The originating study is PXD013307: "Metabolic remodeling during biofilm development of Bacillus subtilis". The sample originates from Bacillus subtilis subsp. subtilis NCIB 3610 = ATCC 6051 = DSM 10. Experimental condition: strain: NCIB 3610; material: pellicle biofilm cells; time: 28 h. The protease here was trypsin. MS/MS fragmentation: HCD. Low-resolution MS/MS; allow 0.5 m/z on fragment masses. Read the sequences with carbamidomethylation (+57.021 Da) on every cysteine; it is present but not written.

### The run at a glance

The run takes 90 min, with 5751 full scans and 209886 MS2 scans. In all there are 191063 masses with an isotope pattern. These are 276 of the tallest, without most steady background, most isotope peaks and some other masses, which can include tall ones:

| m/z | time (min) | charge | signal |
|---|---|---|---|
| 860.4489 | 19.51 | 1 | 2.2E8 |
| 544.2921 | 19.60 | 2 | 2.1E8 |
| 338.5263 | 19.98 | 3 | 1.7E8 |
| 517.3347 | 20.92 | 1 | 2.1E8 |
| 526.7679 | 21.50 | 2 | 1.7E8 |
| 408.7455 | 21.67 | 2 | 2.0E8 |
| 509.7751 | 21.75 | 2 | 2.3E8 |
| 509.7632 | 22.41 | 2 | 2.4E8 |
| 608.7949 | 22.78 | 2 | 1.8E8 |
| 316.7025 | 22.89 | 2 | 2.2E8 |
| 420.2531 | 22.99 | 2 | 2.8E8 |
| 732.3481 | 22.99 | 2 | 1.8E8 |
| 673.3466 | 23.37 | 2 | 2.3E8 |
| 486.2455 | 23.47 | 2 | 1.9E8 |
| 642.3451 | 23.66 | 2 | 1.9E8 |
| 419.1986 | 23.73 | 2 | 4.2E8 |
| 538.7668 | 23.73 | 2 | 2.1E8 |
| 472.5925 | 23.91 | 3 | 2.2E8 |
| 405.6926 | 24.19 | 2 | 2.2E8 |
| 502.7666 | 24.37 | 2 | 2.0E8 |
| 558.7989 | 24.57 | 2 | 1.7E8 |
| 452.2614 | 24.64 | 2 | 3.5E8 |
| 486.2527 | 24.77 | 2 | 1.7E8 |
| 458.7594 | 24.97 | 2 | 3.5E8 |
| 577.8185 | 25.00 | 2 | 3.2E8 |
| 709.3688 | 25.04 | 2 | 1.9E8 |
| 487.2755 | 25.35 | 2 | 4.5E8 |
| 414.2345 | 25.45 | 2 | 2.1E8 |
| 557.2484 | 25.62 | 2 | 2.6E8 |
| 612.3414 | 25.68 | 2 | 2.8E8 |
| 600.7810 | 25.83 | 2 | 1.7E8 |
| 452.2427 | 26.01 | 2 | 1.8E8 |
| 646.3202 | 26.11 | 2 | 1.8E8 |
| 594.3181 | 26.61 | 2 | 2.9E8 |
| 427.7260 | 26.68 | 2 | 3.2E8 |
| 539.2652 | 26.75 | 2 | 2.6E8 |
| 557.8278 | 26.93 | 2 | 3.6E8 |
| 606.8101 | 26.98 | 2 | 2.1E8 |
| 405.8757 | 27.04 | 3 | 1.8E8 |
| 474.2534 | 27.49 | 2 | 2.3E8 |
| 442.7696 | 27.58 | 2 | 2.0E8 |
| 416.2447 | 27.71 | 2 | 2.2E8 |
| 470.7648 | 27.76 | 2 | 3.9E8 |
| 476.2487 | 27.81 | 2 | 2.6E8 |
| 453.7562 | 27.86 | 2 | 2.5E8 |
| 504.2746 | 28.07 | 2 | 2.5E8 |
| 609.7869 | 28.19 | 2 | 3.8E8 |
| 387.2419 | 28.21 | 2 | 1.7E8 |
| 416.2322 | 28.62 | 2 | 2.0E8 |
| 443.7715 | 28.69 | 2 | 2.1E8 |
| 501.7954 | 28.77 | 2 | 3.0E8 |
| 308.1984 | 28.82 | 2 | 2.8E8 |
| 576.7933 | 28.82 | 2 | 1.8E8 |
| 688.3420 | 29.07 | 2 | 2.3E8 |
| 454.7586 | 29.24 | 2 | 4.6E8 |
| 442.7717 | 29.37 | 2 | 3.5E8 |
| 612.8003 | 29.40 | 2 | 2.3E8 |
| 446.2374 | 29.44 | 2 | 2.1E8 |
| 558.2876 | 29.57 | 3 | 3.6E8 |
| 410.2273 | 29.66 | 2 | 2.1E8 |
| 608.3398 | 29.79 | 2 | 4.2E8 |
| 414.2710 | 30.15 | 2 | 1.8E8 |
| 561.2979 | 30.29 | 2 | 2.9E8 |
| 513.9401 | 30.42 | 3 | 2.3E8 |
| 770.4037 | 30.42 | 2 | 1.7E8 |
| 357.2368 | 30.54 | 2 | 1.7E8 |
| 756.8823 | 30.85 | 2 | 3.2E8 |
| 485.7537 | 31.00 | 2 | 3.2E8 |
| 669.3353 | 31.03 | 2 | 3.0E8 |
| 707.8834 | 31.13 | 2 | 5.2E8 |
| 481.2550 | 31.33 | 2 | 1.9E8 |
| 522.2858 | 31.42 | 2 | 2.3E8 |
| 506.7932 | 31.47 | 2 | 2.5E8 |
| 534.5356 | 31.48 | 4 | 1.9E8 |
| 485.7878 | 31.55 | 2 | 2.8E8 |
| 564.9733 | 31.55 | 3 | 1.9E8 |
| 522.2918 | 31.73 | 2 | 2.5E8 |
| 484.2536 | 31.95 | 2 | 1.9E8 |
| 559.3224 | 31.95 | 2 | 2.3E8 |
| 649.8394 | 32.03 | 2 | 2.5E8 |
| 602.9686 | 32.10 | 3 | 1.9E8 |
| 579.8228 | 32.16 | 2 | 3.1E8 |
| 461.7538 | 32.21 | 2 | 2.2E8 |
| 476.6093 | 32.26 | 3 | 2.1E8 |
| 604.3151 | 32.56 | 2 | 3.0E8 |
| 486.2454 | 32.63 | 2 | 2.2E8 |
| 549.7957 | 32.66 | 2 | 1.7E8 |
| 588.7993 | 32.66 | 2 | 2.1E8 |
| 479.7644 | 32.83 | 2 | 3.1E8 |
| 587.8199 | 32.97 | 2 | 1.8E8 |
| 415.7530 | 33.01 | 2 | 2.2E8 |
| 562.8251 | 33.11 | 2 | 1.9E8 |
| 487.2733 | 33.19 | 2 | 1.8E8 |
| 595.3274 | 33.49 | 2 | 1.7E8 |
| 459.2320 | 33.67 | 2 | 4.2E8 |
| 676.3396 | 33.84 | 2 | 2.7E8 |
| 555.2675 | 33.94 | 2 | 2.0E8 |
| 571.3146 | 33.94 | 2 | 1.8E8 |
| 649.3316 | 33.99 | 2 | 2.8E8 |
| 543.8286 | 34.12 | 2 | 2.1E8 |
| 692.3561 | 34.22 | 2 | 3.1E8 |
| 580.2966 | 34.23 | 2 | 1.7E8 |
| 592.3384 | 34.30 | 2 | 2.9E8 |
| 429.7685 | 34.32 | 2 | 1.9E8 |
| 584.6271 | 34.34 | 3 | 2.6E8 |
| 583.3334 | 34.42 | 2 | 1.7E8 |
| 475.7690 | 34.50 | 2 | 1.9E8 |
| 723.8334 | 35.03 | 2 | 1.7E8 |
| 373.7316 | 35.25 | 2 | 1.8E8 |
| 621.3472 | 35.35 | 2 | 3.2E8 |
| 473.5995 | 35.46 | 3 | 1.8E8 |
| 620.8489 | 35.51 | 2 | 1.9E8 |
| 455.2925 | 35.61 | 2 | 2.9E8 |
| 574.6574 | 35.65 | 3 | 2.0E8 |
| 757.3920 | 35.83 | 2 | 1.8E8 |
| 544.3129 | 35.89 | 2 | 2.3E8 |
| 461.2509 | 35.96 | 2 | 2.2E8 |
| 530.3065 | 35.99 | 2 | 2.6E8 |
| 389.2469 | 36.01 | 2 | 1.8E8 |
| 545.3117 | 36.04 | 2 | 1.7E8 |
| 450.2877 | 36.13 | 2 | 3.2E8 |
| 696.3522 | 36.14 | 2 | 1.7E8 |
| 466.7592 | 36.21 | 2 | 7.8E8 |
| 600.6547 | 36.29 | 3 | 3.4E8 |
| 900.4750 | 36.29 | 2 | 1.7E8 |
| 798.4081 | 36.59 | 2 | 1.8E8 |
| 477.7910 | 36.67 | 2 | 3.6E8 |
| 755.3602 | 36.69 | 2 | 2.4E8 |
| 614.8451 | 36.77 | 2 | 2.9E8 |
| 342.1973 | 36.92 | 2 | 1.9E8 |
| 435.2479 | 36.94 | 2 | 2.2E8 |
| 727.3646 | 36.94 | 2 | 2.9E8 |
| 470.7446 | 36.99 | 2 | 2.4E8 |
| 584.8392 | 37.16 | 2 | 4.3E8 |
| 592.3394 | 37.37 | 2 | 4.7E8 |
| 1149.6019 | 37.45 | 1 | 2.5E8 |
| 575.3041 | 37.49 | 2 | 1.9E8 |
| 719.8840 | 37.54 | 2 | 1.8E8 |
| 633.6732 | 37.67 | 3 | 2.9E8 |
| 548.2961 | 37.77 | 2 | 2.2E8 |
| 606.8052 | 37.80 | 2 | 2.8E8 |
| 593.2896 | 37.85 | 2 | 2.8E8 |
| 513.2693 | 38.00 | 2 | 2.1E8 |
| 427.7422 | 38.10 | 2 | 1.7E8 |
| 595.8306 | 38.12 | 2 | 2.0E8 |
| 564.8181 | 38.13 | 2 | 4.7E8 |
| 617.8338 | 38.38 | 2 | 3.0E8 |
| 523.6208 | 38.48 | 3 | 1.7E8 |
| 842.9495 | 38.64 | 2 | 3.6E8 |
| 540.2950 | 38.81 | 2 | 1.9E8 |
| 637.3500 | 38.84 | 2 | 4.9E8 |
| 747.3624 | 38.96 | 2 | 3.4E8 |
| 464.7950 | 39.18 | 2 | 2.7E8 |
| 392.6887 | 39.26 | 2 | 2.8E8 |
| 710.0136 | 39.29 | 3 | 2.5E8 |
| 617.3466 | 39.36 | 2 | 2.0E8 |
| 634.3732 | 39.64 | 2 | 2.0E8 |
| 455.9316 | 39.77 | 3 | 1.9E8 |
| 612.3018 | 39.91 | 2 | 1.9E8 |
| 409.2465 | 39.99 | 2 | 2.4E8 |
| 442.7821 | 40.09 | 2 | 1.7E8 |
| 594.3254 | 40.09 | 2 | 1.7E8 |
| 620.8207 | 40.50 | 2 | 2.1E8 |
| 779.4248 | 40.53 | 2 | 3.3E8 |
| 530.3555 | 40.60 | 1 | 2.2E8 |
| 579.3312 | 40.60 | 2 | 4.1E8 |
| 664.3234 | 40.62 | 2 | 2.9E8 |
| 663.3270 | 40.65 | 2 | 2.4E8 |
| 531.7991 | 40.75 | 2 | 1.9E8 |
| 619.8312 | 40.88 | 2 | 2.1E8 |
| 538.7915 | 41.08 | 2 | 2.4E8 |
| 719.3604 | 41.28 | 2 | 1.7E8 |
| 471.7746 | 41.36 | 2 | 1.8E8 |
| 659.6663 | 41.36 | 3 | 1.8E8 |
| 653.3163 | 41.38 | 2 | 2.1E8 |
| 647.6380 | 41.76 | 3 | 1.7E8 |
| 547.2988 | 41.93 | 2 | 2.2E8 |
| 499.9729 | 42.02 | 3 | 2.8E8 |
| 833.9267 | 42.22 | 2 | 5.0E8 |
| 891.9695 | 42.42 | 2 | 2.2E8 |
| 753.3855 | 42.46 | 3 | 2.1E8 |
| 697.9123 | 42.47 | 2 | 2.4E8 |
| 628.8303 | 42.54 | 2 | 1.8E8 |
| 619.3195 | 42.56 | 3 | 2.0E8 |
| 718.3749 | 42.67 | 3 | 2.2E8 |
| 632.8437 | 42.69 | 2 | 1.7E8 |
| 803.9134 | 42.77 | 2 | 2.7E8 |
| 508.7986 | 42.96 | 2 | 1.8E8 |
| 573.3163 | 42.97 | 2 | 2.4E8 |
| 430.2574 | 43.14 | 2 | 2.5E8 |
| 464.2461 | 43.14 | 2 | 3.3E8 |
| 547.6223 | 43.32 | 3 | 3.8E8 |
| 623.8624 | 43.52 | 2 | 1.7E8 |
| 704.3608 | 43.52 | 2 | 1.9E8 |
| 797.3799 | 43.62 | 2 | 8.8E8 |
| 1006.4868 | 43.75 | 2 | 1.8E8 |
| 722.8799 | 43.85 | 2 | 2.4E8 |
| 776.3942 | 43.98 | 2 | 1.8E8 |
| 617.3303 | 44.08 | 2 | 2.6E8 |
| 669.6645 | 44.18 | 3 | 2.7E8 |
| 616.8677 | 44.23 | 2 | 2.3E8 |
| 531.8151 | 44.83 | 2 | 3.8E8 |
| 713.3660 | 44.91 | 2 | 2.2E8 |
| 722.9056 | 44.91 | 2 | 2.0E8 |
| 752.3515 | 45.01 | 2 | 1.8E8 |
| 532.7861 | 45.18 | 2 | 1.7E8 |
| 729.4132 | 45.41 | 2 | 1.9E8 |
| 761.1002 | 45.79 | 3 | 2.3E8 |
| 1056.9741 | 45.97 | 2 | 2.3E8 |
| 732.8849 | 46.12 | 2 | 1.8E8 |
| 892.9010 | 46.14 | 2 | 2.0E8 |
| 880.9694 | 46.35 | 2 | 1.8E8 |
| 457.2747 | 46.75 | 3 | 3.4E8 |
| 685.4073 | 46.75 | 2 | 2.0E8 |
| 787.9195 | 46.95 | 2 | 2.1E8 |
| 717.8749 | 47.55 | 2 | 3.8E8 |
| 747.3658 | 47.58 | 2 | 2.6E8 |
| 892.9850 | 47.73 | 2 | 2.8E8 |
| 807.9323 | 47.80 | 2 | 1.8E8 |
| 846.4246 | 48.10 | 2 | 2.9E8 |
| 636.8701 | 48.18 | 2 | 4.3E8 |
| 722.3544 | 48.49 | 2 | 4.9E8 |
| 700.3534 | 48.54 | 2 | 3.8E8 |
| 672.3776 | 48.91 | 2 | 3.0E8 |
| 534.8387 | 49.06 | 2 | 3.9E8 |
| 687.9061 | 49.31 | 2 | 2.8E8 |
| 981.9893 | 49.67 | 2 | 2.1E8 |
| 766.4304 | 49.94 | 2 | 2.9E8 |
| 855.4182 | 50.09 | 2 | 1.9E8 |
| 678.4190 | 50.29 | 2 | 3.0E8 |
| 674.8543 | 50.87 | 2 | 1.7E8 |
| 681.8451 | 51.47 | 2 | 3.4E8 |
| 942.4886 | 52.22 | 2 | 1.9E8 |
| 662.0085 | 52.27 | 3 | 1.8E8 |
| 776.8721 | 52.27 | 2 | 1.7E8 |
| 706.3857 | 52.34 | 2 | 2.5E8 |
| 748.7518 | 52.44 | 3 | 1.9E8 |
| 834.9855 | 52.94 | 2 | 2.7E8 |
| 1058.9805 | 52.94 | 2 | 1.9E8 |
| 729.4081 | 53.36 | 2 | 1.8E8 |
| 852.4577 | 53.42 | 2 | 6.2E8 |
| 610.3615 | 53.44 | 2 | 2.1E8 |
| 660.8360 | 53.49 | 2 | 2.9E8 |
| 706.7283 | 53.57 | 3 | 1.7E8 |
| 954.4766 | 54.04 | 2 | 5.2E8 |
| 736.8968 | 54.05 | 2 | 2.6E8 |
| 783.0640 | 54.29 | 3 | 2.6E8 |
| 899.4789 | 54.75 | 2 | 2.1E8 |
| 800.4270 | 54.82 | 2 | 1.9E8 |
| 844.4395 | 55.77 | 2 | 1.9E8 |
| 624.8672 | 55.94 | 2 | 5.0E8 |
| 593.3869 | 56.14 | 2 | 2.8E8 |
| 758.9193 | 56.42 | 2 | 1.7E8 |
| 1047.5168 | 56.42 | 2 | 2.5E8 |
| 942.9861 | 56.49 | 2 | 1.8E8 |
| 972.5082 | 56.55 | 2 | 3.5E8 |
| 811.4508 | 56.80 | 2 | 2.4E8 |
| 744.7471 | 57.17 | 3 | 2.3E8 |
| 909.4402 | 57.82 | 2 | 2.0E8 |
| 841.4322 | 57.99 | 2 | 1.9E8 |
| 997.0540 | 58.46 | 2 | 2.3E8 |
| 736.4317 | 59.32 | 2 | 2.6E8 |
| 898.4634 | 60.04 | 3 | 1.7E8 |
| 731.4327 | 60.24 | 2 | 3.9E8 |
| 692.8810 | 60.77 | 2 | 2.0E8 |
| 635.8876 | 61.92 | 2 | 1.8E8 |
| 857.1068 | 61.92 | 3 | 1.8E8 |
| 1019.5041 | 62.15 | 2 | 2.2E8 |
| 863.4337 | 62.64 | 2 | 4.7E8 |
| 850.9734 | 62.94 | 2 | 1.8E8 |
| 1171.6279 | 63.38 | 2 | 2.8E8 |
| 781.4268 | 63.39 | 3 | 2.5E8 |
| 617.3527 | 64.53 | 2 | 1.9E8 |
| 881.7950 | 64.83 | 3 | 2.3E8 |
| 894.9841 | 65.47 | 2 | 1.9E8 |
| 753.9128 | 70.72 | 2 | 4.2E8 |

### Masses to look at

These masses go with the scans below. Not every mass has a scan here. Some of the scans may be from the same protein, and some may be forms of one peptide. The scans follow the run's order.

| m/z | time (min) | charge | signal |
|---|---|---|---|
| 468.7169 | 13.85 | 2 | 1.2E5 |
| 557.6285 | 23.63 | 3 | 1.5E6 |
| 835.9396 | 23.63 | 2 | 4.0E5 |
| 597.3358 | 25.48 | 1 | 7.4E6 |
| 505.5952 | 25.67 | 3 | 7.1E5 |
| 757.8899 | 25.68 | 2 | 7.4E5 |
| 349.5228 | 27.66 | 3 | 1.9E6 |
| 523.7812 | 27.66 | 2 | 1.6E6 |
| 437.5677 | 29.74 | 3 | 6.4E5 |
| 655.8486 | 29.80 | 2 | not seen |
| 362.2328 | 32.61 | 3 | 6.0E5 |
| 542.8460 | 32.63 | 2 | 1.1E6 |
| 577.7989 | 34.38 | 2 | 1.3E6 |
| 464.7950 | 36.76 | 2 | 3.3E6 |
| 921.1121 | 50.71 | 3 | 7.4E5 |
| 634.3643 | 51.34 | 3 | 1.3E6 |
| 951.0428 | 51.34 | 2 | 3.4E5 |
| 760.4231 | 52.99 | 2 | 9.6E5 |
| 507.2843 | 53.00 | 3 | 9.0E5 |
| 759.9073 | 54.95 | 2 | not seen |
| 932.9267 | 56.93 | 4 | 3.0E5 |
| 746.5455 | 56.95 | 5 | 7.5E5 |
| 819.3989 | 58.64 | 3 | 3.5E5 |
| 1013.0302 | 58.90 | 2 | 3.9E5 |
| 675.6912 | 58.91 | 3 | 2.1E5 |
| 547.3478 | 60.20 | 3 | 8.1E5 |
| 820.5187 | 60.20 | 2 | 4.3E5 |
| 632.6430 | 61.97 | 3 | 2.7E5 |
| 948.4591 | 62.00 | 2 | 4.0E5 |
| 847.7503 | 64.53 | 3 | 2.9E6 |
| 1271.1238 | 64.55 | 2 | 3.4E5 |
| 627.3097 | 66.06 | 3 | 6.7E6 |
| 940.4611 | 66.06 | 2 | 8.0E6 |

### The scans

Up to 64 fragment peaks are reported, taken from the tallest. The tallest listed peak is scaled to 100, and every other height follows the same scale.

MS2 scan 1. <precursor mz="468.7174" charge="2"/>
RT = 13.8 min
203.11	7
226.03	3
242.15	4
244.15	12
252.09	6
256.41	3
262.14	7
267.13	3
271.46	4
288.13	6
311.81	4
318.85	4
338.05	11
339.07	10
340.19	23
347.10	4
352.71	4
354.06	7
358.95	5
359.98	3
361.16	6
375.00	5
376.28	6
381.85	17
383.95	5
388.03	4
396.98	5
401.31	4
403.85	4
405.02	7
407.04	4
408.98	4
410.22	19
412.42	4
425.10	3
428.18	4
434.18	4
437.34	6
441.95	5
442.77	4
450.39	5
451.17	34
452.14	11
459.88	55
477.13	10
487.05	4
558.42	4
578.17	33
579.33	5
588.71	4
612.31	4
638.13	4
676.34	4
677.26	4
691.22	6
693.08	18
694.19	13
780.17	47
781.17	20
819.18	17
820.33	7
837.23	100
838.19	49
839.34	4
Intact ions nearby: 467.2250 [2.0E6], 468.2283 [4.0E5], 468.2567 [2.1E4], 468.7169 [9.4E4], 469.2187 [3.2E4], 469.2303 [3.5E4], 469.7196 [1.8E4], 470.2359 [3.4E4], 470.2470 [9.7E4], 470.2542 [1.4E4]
Annotated peaks:
262.14  y(2) +DK
477.13  y(4) +TN
578.17  y(5) +T
693.08  y(6) +D
780.17  y(7) +S
837.23  y(8) +G
244.15  b(3) +VGS
338.05  y(6)-H2O++
381.85  y(7)-H2O++
819.18  y(8)-H2O
410.22  y(8)-H2O++
226.03  b(3)-H2O
459.88  precursor-H2O++
579.33  y(5) M+1
781.17  y(7) M+1
838.19  y(8) M+1
First choice: VGSDTTNDK
Match probability: 0.99
From: Farnesyl diphosphate synthase (ispA, P54383)

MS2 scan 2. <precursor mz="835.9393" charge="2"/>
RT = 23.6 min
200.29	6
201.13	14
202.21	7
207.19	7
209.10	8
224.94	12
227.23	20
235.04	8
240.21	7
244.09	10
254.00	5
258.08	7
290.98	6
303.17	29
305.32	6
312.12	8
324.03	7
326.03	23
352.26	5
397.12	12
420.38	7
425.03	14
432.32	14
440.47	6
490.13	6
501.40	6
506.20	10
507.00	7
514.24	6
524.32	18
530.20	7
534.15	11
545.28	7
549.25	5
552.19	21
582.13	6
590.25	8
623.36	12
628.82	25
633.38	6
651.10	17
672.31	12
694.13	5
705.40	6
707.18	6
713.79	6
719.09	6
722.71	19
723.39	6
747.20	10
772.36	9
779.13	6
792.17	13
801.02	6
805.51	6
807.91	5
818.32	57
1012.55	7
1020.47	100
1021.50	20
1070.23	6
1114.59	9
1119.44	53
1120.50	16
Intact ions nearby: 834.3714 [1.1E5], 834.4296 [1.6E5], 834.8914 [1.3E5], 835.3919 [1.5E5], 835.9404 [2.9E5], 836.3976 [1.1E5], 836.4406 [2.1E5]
Annotated peaks:
303.17  y(2) +KR
432.32  y(3) +E
590.25  y(5) +SA
818.32  y(7) +EV
1020.47  y(9) +SD
1119.44  y(10) +V
628.82  y(11)++ +H
722.71  y(13)++ +TS
227.23  b(2) +LI
552.19  b(5) +TSH
651.10  b(6) +V
209.10  b(2)-H2O
397.12  b(4)-H2O
534.15  b(5)-H2O
633.38  b(6)-H2O
524.32  a(5)
623.36  a(6)
672.31  y(6)-NH3 or y(12)++
1021.50  y(9) M+1
1120.50  y(10) M+1
First choice: LITSHVSDEVSAEKR
Match probability: 0.99
From: Farnesyl diphosphate synthase (ispA, P54383)

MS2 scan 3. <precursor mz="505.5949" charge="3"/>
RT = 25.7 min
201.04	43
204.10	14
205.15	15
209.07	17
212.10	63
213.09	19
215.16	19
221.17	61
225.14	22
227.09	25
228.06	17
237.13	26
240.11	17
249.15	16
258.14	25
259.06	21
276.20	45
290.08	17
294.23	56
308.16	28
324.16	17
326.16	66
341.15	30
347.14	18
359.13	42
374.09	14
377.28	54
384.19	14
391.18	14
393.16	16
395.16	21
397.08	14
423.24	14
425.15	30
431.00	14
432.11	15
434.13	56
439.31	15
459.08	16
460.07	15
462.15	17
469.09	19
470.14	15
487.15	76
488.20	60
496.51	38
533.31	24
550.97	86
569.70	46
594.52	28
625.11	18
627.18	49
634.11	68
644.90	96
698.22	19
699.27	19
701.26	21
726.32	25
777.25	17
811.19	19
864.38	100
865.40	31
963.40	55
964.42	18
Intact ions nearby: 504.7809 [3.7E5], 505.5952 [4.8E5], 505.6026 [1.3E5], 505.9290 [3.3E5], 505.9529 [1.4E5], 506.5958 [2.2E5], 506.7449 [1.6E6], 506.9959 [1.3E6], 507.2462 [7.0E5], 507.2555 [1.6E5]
Against scan 2, the neutral mass is about 156.10 Da lighter. Recurring here: scan 2's b(2). Shifted by that mass, divided by the ion's charge: scan 2's y(3) to 276.20 (y(2) here), y(5) to 434.13 (y(4) here), y(9) to 864.38 (y(8) here), y(10) to 963.40 (y(9) here), y(11)++ to 550.97 (y(10)++ here).
Annotated peaks:
276.20  y(2) +EK
347.14  y(3) +A
434.13  y(4) +S
533.31  y(5) +V
777.25  y(7) +DE
864.38  y(8) +S
963.40  y(9) +V
550.97  y(10)++ +H
594.52  y(11)++ +S
644.90  y(12)++ +T
701.26  y(13)++ +I
227.09  b(2) +LI
326.16  b(6)++
865.40  y(8) M+1
964.42  y(9) M+1
First choice: LITSHVSDEVSAEK
Match probability: 0.99
From: Farnesyl diphosphate synthase (ispA, P54383)

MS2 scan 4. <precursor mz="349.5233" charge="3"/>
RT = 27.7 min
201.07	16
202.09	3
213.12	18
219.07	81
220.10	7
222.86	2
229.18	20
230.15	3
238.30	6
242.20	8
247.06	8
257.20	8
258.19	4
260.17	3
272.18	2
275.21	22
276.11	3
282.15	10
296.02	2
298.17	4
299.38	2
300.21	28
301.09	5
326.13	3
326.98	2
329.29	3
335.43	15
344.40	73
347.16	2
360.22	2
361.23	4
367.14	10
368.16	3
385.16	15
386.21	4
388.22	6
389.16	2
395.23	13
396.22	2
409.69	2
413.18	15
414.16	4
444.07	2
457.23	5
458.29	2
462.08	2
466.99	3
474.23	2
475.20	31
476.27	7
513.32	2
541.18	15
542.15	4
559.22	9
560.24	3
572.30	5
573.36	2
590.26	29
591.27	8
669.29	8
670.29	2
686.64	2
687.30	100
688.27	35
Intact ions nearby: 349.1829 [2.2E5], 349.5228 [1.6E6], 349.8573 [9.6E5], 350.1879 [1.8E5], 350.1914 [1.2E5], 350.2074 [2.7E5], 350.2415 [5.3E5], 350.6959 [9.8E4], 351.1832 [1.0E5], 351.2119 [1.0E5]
Annotated peaks:
275.21  y(2) +KK
388.22  y(3) +L
475.20  y(4) +S
590.26  y(5) +D
687.30  y(6) +P
344.40  y(6)++
409.69  y(7)++ +M
201.07  a(2)
229.18  b(4)++ or b(2)
389.16  y(3) M+1
476.27  y(4) M+1
591.27  y(5) M+1
688.27  y(6) M+1
First choice: LDMPDSLKK
Match probability: 0.99
From: Farnesyl diphosphate synthase (ispA, P54383)

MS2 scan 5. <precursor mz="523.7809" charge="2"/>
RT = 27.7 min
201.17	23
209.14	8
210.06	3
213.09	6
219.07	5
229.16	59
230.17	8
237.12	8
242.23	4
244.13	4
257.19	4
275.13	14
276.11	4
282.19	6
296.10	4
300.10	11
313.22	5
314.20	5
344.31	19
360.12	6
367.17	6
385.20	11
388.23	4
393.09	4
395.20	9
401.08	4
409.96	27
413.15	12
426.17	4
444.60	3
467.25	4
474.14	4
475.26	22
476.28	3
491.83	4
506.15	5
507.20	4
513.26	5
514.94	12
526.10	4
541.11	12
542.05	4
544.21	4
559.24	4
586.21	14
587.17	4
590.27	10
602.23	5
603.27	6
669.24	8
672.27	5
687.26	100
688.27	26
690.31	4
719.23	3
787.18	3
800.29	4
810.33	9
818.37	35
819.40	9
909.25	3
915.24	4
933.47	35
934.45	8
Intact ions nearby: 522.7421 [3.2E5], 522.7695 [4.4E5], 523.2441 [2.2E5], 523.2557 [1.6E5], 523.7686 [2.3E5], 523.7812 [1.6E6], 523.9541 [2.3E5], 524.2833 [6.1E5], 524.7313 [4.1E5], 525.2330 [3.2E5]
Same neutral mass as scan 4, in a different charge state and at about the same time. Recurring here: that scan's y(2), y(3), y(4), y(5), y(6), y(6)++ and y(7)++.
Annotated peaks:
275.13  y(2) +KK
388.23  y(3) +L
475.26  y(4) +S
590.27  y(5) +D
687.26  y(6) +P
344.31  y(6)++
818.37  y(7) +M
409.96  y(7)++
933.47  y(8) +D
229.16  b(2) +LD
360.12  b(3) +M
257.19  y(2)-H2O
669.24  y(6)-H2O
800.29  y(7)-H2O
201.17  a(2)
544.21  a(5)
514.94  precursor-H2O++
476.28  y(4) M+1
688.27  y(6) M+1
819.40  y(7) M+1
934.45  y(8) M+1
First choice: LDMPDSLKK
Match probability: 0.99
From: Farnesyl diphosphate synthase (ispA, P54383)

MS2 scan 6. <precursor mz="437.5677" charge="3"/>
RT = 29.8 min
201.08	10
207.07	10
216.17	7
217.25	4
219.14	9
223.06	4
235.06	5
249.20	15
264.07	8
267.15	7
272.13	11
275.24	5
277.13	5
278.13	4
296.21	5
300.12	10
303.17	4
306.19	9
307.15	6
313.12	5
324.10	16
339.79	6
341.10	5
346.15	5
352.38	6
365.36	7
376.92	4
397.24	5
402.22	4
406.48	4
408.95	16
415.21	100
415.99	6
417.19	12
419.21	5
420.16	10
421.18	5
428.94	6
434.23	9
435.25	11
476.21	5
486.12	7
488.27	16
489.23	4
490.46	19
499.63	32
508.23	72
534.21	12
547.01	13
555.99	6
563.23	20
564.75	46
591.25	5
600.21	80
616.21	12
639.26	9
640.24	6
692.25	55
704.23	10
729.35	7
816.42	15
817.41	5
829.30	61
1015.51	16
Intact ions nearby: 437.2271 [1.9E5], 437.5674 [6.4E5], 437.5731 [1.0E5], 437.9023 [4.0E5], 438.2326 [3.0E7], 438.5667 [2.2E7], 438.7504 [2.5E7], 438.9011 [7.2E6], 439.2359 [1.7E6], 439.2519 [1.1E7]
Annotated peaks:
303.17  y(2) +KR
417.19  y(4) +GG
488.27  y(5) +A
616.21  y(6) +Q
729.35  y(7) +L
365.36  y(7)++
816.42  y(8) +S
408.95  y(8)++
490.46  y(9)++ +Y
547.01  y(10)++ +L
219.14  b(2) +SM
476.21  b(9)++
201.08  b(2)-H2O
489.23  y(5) M+1
817.41  y(8) M+1
First choice: SMLYSLQAGGKR
Match probability: 0.99
From: Farnesyl diphosphate synthase (ispA, P54383)

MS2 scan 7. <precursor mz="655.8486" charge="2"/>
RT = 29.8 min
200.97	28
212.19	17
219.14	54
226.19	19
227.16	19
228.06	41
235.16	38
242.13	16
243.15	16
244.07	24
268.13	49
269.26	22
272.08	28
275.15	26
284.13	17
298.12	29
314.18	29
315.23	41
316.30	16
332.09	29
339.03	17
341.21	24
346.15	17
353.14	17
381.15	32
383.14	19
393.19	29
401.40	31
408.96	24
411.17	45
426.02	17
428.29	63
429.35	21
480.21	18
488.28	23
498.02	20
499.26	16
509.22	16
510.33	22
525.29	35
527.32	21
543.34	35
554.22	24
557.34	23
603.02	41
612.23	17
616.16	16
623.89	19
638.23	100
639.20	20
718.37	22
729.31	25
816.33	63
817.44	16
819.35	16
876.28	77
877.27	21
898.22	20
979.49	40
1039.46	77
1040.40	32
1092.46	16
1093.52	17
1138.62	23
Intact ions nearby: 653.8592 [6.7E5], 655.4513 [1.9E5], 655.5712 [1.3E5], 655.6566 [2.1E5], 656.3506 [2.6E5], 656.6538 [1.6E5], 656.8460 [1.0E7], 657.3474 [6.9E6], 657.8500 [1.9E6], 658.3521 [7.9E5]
Same neutral mass as scan 6, in a different charge state and at about the same time. The peaks in common include that scan's b(2), y(5), y(6), y(7), y(8) and y(8)++.
Annotated peaks:
488.28  y(5)
616.16  y(6) +Q
729.31  y(7) +L
816.33  y(8) +S
408.96  y(8)++
979.49  y(9) +Y
1092.46  y(10) +L
219.14  b(2) +SM
332.09  b(3) +L
200.97  b(2)-H2O
314.18  b(3)-H2O
876.28  b(8)-H2O
554.22  a(5)
817.44  y(8) M+1
877.27  b(8)-H2O M+1
First choice: SMLYSLQAGGKR
Match probability: 0.99
From: Farnesyl diphosphate synthase (ispA, P54383)

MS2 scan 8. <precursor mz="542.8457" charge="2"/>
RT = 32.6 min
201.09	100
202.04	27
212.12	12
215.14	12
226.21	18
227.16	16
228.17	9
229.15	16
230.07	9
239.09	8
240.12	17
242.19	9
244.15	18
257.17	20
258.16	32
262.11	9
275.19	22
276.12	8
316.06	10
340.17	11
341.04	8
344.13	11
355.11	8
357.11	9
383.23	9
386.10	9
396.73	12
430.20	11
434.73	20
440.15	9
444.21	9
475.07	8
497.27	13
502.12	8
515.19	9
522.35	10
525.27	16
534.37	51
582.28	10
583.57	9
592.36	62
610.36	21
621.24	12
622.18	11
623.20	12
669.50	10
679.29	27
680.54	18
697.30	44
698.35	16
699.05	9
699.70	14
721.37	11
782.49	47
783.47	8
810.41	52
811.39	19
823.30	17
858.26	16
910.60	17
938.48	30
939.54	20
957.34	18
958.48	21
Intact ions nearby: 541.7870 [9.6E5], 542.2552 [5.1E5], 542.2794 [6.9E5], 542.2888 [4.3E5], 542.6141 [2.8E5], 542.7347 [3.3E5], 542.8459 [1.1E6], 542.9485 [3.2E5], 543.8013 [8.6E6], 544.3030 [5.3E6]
Annotated peaks:
275.19  y(2) +QK
475.07  y(4) +SL
383.23  b(3) +RLI
440.15  b(4) +G
497.27  b(5) +G
610.36  b(6) +L
697.30  b(7) +S
810.41  b(8) +L
938.48  b(9) +Q
592.36  b(6)-H2O
242.19  a(2)
355.11  a(3)
698.35  b(7) M+1
811.39  b(8) M+1
939.54  b(9) M+1
First choice: RLIGGLSLQK
Match probability: 0.99
From: Farnesyl diphosphate synthase (ispA, P54383)

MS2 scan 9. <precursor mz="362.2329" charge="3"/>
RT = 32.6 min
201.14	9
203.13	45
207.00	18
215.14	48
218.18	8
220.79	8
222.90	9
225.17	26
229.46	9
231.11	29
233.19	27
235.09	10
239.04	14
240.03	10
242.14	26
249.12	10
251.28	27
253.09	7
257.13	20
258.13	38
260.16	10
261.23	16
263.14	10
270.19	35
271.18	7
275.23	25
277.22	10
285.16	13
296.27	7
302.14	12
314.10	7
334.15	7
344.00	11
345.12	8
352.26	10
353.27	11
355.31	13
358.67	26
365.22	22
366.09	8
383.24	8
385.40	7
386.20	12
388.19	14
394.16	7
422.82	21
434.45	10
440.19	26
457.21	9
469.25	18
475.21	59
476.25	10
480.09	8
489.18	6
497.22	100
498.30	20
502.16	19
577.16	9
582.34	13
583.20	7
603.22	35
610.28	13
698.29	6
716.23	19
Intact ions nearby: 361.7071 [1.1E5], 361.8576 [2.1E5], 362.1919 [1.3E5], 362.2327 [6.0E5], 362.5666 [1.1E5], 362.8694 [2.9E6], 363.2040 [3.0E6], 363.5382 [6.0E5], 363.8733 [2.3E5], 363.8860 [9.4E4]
Same neutral mass as scan 8, in a different charge state and at about the same time. Shared peaks include scan 8's b(3), b(4), b(5), b(6), y(2) and y(4).
Annotated peaks:
275.23  y(2) +QK
388.19  y(3) +L
475.21  y(4) +S
270.19  b(2) +RL
383.24  b(3) +I
440.19  b(4) +G
220.79  b(4)++
497.22  b(5) +G
249.12  b(5)++
610.28  b(6) +L
257.13  y(2)-H2O
258.13  y(2)-NH3
457.21  y(4)-H2O
314.10  y(6)-H2O++
253.09  b(2)-NH3
365.22  b(3)-H2O
242.14  a(2)
476.25  y(4) M+1
498.30  b(5) M+1
First choice: RLIGGLSLQK
Match probability: 0.99
From: Farnesyl diphosphate synthase (ispA, P54383)

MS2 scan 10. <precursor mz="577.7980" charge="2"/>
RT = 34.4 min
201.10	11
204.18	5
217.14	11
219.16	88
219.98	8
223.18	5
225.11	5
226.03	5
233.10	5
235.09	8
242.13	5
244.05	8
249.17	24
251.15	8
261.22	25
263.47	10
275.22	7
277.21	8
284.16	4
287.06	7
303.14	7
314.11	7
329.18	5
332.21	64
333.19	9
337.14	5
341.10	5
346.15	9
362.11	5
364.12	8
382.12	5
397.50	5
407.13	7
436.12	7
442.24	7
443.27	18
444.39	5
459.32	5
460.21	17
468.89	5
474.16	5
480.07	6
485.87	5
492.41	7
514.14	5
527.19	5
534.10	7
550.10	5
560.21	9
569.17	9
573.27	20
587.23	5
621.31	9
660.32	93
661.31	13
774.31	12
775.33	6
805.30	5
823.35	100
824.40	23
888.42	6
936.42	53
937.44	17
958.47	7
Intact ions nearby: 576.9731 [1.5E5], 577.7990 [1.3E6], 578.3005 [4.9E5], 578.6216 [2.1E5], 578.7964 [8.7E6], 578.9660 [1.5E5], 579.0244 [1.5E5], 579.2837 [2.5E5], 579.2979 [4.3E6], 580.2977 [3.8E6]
Against scan 6, the neutral mass is about 156.10 Da lighter. The peaks in common include scan 6's b(2). Moved by the same mass: scan 6's y(4) to 261.22 (y(3) here), y(6) to 460.21 (y(5) here), y(7) to 573.27 (y(6) here), y(8) to 660.32 (y(7) here).
Annotated peaks:
204.18  y(2) +GK
261.22  y(3) +G
460.21  y(5) +QA
573.27  y(6) +L
660.32  y(7) +S
823.35  y(8) +Y
936.42  y(9) +L
219.16  b(2) +SM
244.05  y(3)-NH3
442.24  y(5)-H2O
443.27  y(5)-NH3
201.10  b(2)-H2O
332.21  y(4) or b(3)
444.39  y(5)-NH3 M+1
661.31  y(7) M+1
824.40  y(8) M+1
937.44  y(9) M+1
First choice: SMLYSLQAGGK
Match probability: 0.99
From: Farnesyl diphosphate synthase (ispA, P54383)

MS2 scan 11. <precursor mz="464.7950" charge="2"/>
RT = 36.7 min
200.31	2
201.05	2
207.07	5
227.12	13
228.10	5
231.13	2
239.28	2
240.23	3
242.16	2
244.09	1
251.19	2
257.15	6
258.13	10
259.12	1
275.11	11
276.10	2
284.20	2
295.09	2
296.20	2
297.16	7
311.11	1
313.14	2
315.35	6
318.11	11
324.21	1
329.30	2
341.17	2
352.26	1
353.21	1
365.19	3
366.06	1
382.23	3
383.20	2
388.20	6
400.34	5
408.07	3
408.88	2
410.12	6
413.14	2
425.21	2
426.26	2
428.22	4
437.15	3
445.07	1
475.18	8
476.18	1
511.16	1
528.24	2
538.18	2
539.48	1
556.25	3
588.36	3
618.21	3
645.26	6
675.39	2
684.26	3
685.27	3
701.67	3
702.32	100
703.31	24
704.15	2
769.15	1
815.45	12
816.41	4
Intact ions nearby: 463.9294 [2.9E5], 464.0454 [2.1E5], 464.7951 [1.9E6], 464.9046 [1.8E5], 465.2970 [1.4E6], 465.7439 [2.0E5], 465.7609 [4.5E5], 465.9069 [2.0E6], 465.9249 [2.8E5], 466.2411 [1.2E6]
Against scan 8, this peptide measures about 156.10 Da lighter. Shared peaks include scan 8's y(2) and y(4). Moved by the same mass: scan 8's b(3) to 227.12 (b(2) here), b(4) to 284.20 (b(3) here).
Annotated peaks:
275.11  y(2) +QK
388.20  y(3) +L
475.18  y(4) +S
588.36  y(5) +L
645.26  y(6) +G
702.32  y(7) +G
815.45  y(8) +I
227.12  b(2) +LI
284.20  b(3) +G
257.15  y(2)-H2O
258.13  y(2)-NH3
684.26  y(7)-H2O
685.27  y(7)-NH3
476.18  y(4) M+1
703.31  y(7) M+1
816.41  y(8) M+1
First choice: LIGGLSLQK
Match probability: 0.99
From: Farnesyl diphosphate synthase (ispA, P54383)

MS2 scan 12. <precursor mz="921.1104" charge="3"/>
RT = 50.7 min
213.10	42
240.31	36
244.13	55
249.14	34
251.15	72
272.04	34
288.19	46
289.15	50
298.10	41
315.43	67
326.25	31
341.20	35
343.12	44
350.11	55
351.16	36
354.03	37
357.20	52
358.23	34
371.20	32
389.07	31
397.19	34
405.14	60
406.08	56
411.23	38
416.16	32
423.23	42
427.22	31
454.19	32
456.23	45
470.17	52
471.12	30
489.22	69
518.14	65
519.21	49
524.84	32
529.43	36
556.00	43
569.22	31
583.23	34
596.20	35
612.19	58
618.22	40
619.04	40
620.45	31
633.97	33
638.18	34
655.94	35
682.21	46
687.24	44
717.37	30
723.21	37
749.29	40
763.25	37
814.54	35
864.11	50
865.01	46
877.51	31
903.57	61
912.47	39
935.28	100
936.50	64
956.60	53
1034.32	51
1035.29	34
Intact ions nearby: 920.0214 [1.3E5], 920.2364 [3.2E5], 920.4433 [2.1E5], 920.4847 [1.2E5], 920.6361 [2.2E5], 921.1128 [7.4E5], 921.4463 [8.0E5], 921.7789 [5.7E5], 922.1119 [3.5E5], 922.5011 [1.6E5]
Annotated peaks:
289.15  y(2) +NR
489.22  y(4) +AE
618.22  y(5) +E
749.29  y(6) +M
864.11  y(7) +D
935.28  y(8) +A
1034.32  y(9) +V
213.10  b(2) +LV
456.23  b(4) +NE
569.22  b(5) +L
682.21  b(6) +I
1035.29  y(9) M+1
First choice: LVNELISAAGTEGMVGGQVADMEAENR
Match probability: 0.90
From: Farnesyl diphosphate synthase (ispA, P54383)

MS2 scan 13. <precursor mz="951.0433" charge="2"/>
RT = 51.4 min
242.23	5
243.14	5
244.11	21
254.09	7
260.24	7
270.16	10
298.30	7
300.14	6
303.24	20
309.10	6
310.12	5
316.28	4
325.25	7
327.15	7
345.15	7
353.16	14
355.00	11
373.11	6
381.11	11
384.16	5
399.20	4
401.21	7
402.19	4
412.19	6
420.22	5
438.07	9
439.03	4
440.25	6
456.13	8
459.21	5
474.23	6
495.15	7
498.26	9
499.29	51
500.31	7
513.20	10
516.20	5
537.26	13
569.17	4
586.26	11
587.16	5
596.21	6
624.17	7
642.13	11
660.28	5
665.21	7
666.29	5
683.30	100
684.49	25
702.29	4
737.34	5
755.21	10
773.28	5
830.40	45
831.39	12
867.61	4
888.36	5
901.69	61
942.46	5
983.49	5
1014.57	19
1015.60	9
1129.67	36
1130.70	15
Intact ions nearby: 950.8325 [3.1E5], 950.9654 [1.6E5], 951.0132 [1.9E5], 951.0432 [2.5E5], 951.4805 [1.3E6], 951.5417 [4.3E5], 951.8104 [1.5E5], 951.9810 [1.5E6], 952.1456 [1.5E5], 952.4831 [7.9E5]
Annotated peaks:
260.24  y(2) +LK
474.23  y(4) +DV
888.36  y(8)
498.26  b(4)
242.23  y(2)-H2O
243.14  y(2)-NH3
537.26  b(5)-H2O
First choice: LIRDGVVIFEGEVDVLK
Match probability: 0.90
From: Translation initiation factor IF-2 (infB, P17889)

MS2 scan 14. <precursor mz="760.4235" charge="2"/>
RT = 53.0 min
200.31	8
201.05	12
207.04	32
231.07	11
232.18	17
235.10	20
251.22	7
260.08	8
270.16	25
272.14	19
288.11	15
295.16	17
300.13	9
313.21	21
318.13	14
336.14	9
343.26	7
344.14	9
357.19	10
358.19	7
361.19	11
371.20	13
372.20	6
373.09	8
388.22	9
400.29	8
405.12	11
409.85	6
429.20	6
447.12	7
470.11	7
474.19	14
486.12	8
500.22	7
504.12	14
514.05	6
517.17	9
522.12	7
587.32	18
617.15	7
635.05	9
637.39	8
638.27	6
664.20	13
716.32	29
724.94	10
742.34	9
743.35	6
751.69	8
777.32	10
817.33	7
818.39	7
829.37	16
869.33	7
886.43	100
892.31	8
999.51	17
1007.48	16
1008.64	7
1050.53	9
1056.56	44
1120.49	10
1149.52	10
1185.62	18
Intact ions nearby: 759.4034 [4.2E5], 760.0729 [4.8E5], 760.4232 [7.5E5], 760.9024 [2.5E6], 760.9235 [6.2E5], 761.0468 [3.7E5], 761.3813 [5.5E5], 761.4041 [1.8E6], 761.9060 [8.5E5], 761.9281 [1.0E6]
Annotated peaks:
260.08  y(2) +IK
388.22  y(3) +Q
517.17  y(4) +E
664.20  y(5) +F
777.32  y(6) +L
892.31  y(7) +D
1007.48  y(8) +D
1120.49  y(9) +L
724.94  y(12)++ +KLS
200.31  b(2) +AK
313.21  b(3) +L
400.29  b(4) +S
371.20  y(3)-NH3
500.22  y(4)-NH3
295.16  b(3)-H2O
1008.64  y(8) M+1
First choice: AKLSLDDLFEQIK
Match probability: 0.99
From: Translation initiation factor IF-2 (infB, P17889)

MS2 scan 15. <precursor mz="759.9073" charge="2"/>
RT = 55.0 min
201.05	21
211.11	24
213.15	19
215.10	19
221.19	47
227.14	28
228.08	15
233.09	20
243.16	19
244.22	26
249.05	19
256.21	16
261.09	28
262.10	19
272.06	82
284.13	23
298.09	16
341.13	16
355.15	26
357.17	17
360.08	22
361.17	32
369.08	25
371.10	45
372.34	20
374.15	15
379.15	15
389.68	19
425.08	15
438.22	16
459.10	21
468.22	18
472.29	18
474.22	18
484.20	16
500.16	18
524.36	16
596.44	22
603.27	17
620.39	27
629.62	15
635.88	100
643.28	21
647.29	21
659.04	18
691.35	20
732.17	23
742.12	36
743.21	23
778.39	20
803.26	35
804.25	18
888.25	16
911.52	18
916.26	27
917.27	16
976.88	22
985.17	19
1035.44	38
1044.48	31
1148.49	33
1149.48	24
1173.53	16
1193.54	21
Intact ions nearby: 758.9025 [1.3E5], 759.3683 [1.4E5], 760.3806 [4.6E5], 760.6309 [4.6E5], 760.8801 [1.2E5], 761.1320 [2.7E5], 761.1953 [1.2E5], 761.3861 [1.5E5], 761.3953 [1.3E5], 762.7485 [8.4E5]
Annotated peaks:
474.22  y(4)
888.25  y(8)
1035.44  y(9) +F
1148.49  y(10) +I
272.06  b(3) +DGV
371.10  b(4) +V
484.20  b(5) +I
243.16  y(2)-NH3
341.13  y(3)-H2O
244.22  a(3)
603.27  a(6)
1149.48  y(10) M+1
First choice: DGVVIFEGEVDVLK
Match probability: 0.90
From: Translation initiation factor IF-2 (infB, P17889)

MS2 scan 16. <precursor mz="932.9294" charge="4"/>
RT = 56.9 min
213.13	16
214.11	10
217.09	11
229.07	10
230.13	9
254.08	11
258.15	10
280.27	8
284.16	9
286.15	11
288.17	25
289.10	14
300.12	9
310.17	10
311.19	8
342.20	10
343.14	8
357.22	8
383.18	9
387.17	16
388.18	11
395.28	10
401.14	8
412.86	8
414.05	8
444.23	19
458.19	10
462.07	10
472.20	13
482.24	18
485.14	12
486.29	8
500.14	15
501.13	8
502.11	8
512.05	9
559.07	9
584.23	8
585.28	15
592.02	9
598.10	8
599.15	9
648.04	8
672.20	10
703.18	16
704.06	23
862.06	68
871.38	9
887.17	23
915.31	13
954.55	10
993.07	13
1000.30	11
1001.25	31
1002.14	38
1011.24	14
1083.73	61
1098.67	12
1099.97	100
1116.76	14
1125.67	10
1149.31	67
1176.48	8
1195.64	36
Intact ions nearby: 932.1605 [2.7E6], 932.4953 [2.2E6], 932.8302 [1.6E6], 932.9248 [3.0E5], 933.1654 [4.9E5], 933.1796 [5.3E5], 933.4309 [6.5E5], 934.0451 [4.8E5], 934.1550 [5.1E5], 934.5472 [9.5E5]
Annotated peaks:
444.23  y(3) +LRR
280.27  y(4)++ +D
395.28  y(6)++ +DD
1195.64  y(9) +CMD
598.10  y(9)++
1000.30  y(16)++
286.15  b(3) +DGI
383.18  b(4) +P
482.24  b(5) +V
258.15  a(3)
First choice: DGIPVGCAVEMIHTYSLIHDDLPCMDDDDLRR
Match probability: 0.90
From: Farnesyl diphosphate synthase (ispA, P54383)

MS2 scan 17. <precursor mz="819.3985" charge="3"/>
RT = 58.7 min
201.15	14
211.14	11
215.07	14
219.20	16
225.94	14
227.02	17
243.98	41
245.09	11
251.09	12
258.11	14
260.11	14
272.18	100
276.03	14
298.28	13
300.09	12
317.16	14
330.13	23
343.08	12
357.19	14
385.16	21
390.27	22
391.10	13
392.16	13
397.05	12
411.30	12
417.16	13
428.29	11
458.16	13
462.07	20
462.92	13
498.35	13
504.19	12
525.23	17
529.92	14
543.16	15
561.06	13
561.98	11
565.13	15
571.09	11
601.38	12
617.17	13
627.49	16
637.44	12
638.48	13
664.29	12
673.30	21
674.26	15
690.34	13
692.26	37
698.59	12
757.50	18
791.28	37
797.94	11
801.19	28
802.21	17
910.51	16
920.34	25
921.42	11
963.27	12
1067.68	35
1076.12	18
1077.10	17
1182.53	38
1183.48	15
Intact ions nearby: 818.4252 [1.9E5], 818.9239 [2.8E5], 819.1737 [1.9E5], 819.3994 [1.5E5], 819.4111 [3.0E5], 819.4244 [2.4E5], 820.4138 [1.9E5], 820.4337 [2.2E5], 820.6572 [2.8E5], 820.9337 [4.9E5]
Annotated peaks:
417.16  y(3) +IER
674.26  y(5) +QE
411.30  y(6)++ +M[Oxidation]
920.34  y(7) +V
791.28  b(6)
963.27  b(8) +GD
1067.68  y(8) or b(18)-H2O++
921.42  y(7) M+1
First choice: YNDIREGDILEAFVM[Oxidation]QEIER
Match probability: 0.90
From: Translation initiation factor IF-2 (infB, P17889)

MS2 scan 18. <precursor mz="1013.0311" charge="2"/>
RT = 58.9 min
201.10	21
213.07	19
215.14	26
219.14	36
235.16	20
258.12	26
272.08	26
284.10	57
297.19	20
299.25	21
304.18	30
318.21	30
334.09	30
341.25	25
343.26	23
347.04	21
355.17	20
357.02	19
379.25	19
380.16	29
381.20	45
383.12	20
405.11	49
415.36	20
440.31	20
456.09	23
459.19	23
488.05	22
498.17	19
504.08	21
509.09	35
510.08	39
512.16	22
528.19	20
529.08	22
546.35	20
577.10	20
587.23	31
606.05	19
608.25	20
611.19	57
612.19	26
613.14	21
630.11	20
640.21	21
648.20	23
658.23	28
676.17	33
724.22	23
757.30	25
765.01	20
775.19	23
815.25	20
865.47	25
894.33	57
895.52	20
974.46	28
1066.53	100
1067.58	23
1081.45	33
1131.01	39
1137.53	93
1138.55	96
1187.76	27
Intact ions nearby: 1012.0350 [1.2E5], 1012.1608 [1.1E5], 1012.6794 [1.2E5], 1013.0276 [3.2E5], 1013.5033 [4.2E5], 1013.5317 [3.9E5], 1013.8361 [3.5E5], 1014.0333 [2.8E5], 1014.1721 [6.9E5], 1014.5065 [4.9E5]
Annotated peaks:
381.20  y(3) +SFK
510.08  y(4) +E
611.19  y(5) +T
724.22  y(6) +L
894.33  y(8) +GL
1066.53  y(10) +GD
1137.53  y(11) +A
304.18  b(3) +VFG
504.08  b(5) +EA
676.17  b(7) +TA
775.19  b(8) +V
587.23  b(6)-H2O
658.23  b(7)-H2O
757.30  b(8)-H2O
219.14  a(2)
405.11  a(4)
577.10  a(6)
648.20  a(7)
612.19  y(5) M+1
895.52  y(8) M+1
1067.58  y(10) M+1
First choice: VFGEATAVLAGDGLLTESFK
Match probability: 0.99
From: Farnesyl diphosphate synthase (ispA, P54383)

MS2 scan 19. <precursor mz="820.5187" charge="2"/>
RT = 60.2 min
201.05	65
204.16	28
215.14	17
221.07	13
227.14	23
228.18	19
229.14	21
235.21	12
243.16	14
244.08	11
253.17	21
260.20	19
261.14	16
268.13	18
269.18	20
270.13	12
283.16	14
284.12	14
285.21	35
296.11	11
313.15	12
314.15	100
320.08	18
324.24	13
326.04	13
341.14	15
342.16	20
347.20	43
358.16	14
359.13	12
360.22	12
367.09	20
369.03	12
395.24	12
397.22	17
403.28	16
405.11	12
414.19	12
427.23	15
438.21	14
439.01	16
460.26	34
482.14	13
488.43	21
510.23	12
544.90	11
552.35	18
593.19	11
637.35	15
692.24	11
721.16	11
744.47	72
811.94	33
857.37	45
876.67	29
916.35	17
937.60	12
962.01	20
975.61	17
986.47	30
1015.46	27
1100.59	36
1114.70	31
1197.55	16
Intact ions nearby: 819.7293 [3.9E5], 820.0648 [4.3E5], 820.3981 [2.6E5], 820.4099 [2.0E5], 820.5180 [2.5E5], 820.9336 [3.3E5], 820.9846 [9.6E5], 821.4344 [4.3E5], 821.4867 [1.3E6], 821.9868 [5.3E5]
Annotated peaks:
204.16  y(2) +GK
438.21  y(4) +AY
552.35  y(5) +N
593.19  b(5)
876.67  b(8) +VLA
975.61  b(9) +V
253.17  b(2)-NH3
367.09  y(3) or b(3)
637.35  y(12)++ or b(12)++
811.94  precursor-H2O++
First choice: LRPLIVLAVLNAYGK
Match probability: 0.99
From: Farnesyl diphosphate synthase (ispA, P54383)

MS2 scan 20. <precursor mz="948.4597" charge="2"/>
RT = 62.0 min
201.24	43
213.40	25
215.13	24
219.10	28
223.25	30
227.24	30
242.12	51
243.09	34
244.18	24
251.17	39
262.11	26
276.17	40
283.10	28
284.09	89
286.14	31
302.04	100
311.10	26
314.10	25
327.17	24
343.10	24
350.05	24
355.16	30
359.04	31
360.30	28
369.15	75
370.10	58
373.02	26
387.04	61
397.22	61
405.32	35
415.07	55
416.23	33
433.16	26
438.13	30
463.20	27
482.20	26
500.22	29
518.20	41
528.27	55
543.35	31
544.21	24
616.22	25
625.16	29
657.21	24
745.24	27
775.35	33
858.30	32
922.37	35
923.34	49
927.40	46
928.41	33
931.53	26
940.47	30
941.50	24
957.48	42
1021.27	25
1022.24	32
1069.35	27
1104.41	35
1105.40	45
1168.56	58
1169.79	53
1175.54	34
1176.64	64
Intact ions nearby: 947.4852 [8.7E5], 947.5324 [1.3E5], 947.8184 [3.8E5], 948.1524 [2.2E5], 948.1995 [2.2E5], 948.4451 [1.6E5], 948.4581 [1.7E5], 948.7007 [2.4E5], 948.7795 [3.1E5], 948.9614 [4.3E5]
Annotated peaks:
276.17  y(2) +RT
405.32  y(3) +E
518.20  y(4) +I
775.35  y(6) +QE
922.37  y(7) +M[Oxidation]
1168.56  y(9) +FV
302.04  b(3) +EGD
415.07  b(4) +I
528.27  b(5) +L
657.21  b(6) +E
284.09  b(3)-H2O
397.22  b(4)-H2O
500.22  a(5) or y(4)-H2O
First choice: EGDILEAFVM[Oxidation]QEIERT
Match probability: 0.99
From: Translation initiation factor IF-2 (infB, P17889)

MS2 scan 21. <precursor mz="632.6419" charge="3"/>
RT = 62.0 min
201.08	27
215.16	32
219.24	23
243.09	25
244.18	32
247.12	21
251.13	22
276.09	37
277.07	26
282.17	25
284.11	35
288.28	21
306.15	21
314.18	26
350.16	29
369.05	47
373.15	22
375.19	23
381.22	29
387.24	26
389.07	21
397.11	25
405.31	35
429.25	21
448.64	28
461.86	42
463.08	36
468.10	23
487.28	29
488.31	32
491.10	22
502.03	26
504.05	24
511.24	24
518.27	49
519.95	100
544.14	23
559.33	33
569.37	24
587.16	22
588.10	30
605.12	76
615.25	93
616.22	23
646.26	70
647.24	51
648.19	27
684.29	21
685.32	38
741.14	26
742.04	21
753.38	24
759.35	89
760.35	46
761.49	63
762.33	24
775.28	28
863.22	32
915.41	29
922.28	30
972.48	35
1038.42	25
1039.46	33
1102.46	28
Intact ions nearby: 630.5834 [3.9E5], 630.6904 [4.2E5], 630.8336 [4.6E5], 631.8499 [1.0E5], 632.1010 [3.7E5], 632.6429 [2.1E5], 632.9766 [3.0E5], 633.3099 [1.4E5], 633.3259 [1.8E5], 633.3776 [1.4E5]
Same neutral mass as scan 20, at another charge and at about the same time. Recurring here: that scan's y(2), y(3), y(4), y(6) and y(7).
Annotated peaks:
276.09  y(2) +RT
405.31  y(3) +E
518.27  y(4) +I
647.24  y(5) +E
775.28  y(6) +Q
922.28  y(7) +M[Oxidation]
461.86  y(7)++
511.24  y(8)++ +V
685.32  y(11)++ +EAF
397.11  b(4)-H2O
429.25  b(8)-H2O++
648.19  y(5) M+1
First choice: EGDILEAFVM[Oxidation]QEIERT
Match probability: 0.99
From: Translation initiation factor IF-2 (infB, P17889)

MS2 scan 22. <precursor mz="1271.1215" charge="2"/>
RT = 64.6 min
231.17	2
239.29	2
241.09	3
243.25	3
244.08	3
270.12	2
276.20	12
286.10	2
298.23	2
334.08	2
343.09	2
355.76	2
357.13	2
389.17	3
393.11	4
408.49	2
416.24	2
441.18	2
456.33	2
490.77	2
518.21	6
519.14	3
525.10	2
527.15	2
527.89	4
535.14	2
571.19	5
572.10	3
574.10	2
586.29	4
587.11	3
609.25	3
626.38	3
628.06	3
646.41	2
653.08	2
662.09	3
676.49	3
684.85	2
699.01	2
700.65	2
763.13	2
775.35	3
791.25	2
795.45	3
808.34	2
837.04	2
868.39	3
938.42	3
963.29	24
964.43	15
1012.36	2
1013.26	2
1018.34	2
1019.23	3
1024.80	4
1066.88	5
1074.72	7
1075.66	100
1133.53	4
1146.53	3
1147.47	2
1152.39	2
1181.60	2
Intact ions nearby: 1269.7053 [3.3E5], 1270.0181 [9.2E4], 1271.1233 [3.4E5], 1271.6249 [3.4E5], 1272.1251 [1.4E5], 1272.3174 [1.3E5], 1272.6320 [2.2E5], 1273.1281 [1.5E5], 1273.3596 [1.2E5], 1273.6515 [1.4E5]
Against scan 20, this peptide measures about 645.32 Da heavier. Recurring here: scan 20's y(2), y(4) and y(6).
Annotated peaks:
276.20  y(2) +RT
518.21  y(4) +IE
775.35  y(6) +QE
1152.39  y(9) +FVM
393.11  b(3) +YND
791.25  b(6) +IRE
963.29  b(8) +GD
519.14  y(4) M+1
964.43  b(8) M+1
First choice: YNDIREGDILEAFVMQEIERT
Match probability: 0.99
From: Translation initiation factor IF-2 (infB, P17889)

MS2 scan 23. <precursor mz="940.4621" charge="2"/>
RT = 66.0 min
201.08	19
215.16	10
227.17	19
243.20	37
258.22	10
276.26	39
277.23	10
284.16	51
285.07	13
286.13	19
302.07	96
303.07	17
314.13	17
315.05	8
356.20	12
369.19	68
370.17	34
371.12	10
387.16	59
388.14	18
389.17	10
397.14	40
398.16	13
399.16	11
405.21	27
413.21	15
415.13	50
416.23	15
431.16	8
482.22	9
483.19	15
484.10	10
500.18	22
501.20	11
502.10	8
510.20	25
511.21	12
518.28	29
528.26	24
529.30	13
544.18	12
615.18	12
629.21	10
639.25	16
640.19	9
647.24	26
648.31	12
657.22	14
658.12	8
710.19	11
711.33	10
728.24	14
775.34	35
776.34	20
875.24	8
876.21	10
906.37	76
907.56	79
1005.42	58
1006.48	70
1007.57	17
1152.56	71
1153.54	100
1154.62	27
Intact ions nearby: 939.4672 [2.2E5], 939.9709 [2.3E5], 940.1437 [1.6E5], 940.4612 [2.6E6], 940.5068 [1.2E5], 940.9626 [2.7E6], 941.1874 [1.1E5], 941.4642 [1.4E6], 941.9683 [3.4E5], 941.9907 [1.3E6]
Against scan 21, the neutral mass is about 15.99 Da lighter. Recurring here: that scan's y(2), y(3), y(4), y(5) and y(6). Shifted by that mass: that scan's y(7) to 906.37.
Annotated peaks:
276.26  y(2) +RT
405.21  y(3) +E
518.28  y(4) +I
647.24  y(5) +E
775.34  y(6) +Q
906.37  y(7) +M
1005.42  y(8) +V
1152.56  y(9) +F
876.21  y(15)++
302.07  b(3) +EGD
415.13  b(4) +I
528.26  b(5) +L
657.22  b(6) +E
728.24  b(7) +A
284.16  b(3)-H2O
397.14  b(4)-H2O
510.20  b(5)-H2O
639.25  b(6)-H2O
387.16  a(4) or y(3)-H2O
500.18  a(5) or y(4)-H2O
629.21  a(6) or y(5)-H2O
398.16  b(4)-H2O M+1
416.23  b(4) M+1
648.31  y(5) M+1
776.34  y(6) M+1
First choice: EGDILEAFVMQEIERT
Match probability: 0.99
From: Translation initiation factor IF-2 (infB, P17889)

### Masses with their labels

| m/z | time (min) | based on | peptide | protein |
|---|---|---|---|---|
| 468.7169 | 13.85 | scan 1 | VGSDTTNDK | ispA |
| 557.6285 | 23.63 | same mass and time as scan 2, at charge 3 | LITSHVSDEVSAEKR | ispA |
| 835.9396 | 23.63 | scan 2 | LITSHVSDEVSAEKR | ispA |
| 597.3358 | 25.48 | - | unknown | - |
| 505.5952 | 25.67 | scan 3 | LITSHVSDEVSAEK | ispA |
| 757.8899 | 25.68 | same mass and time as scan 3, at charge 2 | LITSHVSDEVSAEK | ispA |
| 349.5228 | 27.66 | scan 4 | LDMPDSLKK | ispA |
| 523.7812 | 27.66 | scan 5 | LDMPDSLKK | ispA |
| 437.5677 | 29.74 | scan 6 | SMLYSLQAGGKR | ispA |
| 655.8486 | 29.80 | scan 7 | SMLYSLQAGGKR | ispA |
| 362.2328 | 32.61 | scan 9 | RLIGGLSLQK | ispA |
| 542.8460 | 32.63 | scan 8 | RLIGGLSLQK | ispA |
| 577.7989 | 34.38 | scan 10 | SMLYSLQAGGK | ispA |
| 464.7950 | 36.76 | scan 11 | LIGGLSLQK | ispA |
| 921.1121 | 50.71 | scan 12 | LVNELISAAGTEGMVGGQVADMEAENR | ispA |
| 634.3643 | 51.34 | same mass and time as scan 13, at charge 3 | LIRDGVVIFEGEVDVLK | infB |
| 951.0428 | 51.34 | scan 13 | LIRDGVVIFEGEVDVLK | infB |
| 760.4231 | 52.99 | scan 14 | AKLSLDDLFEQIK | infB |
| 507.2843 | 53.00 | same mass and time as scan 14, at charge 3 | AKLSLDDLFEQIK | infB |
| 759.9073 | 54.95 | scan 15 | DGVVIFEGEVDVLK | infB |
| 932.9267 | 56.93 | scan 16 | DGIPVGCAVEMIHTYSLIHDDLPCMDDDDLRR | ispA |
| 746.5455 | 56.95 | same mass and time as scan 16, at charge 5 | DGIPVGCAVEMIHTYSLIHDDLPCMDDDDLRR | ispA |
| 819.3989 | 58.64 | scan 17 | YNDIREGDILEAFVM[Oxidation]QEIER | infB |
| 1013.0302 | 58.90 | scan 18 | VFGEATAVLAGDGLLTESFK | ispA |
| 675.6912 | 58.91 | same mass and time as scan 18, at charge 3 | VFGEATAVLAGDGLLTESFK | ispA |
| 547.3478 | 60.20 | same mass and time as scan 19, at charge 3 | LRPLIVLAVLNAYGK | ispA |
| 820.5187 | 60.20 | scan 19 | LRPLIVLAVLNAYGK | ispA |
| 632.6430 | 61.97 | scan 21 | EGDILEAFVM[Oxidation]QEIERT | infB |
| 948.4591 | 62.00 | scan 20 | EGDILEAFVM[Oxidation]QEIERT | infB |
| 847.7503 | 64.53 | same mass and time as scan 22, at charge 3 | YNDIREGDILEAFVMQEIERT | infB |
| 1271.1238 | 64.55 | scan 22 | YNDIREGDILEAFVMQEIERT | infB |
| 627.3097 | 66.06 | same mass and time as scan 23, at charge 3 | EGDILEAFVMQEIERT | infB |
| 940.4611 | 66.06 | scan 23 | EGDILEAFVMQEIERT | infB |

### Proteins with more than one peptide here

- Scans 1, 2, 3, 4, 5, 6, 7, 8, 9, 10, 11, 12, 16, 18 and 19: 12 peptides of Farnesyl diphosphate synthase (ispA, P54383). These scans cover residues 27-62, 66-97, 105-139, 142-168, 239-247 and 272-281 of its 296 residues.
- Scans 13, 14, 15, 17, 20, 21, 22 and 23: 6 peptides of Translation initiation factor IF-2 (infB, P17889). These scans cover residues 498-510, 658-674 and 696-716 of its 716 residues.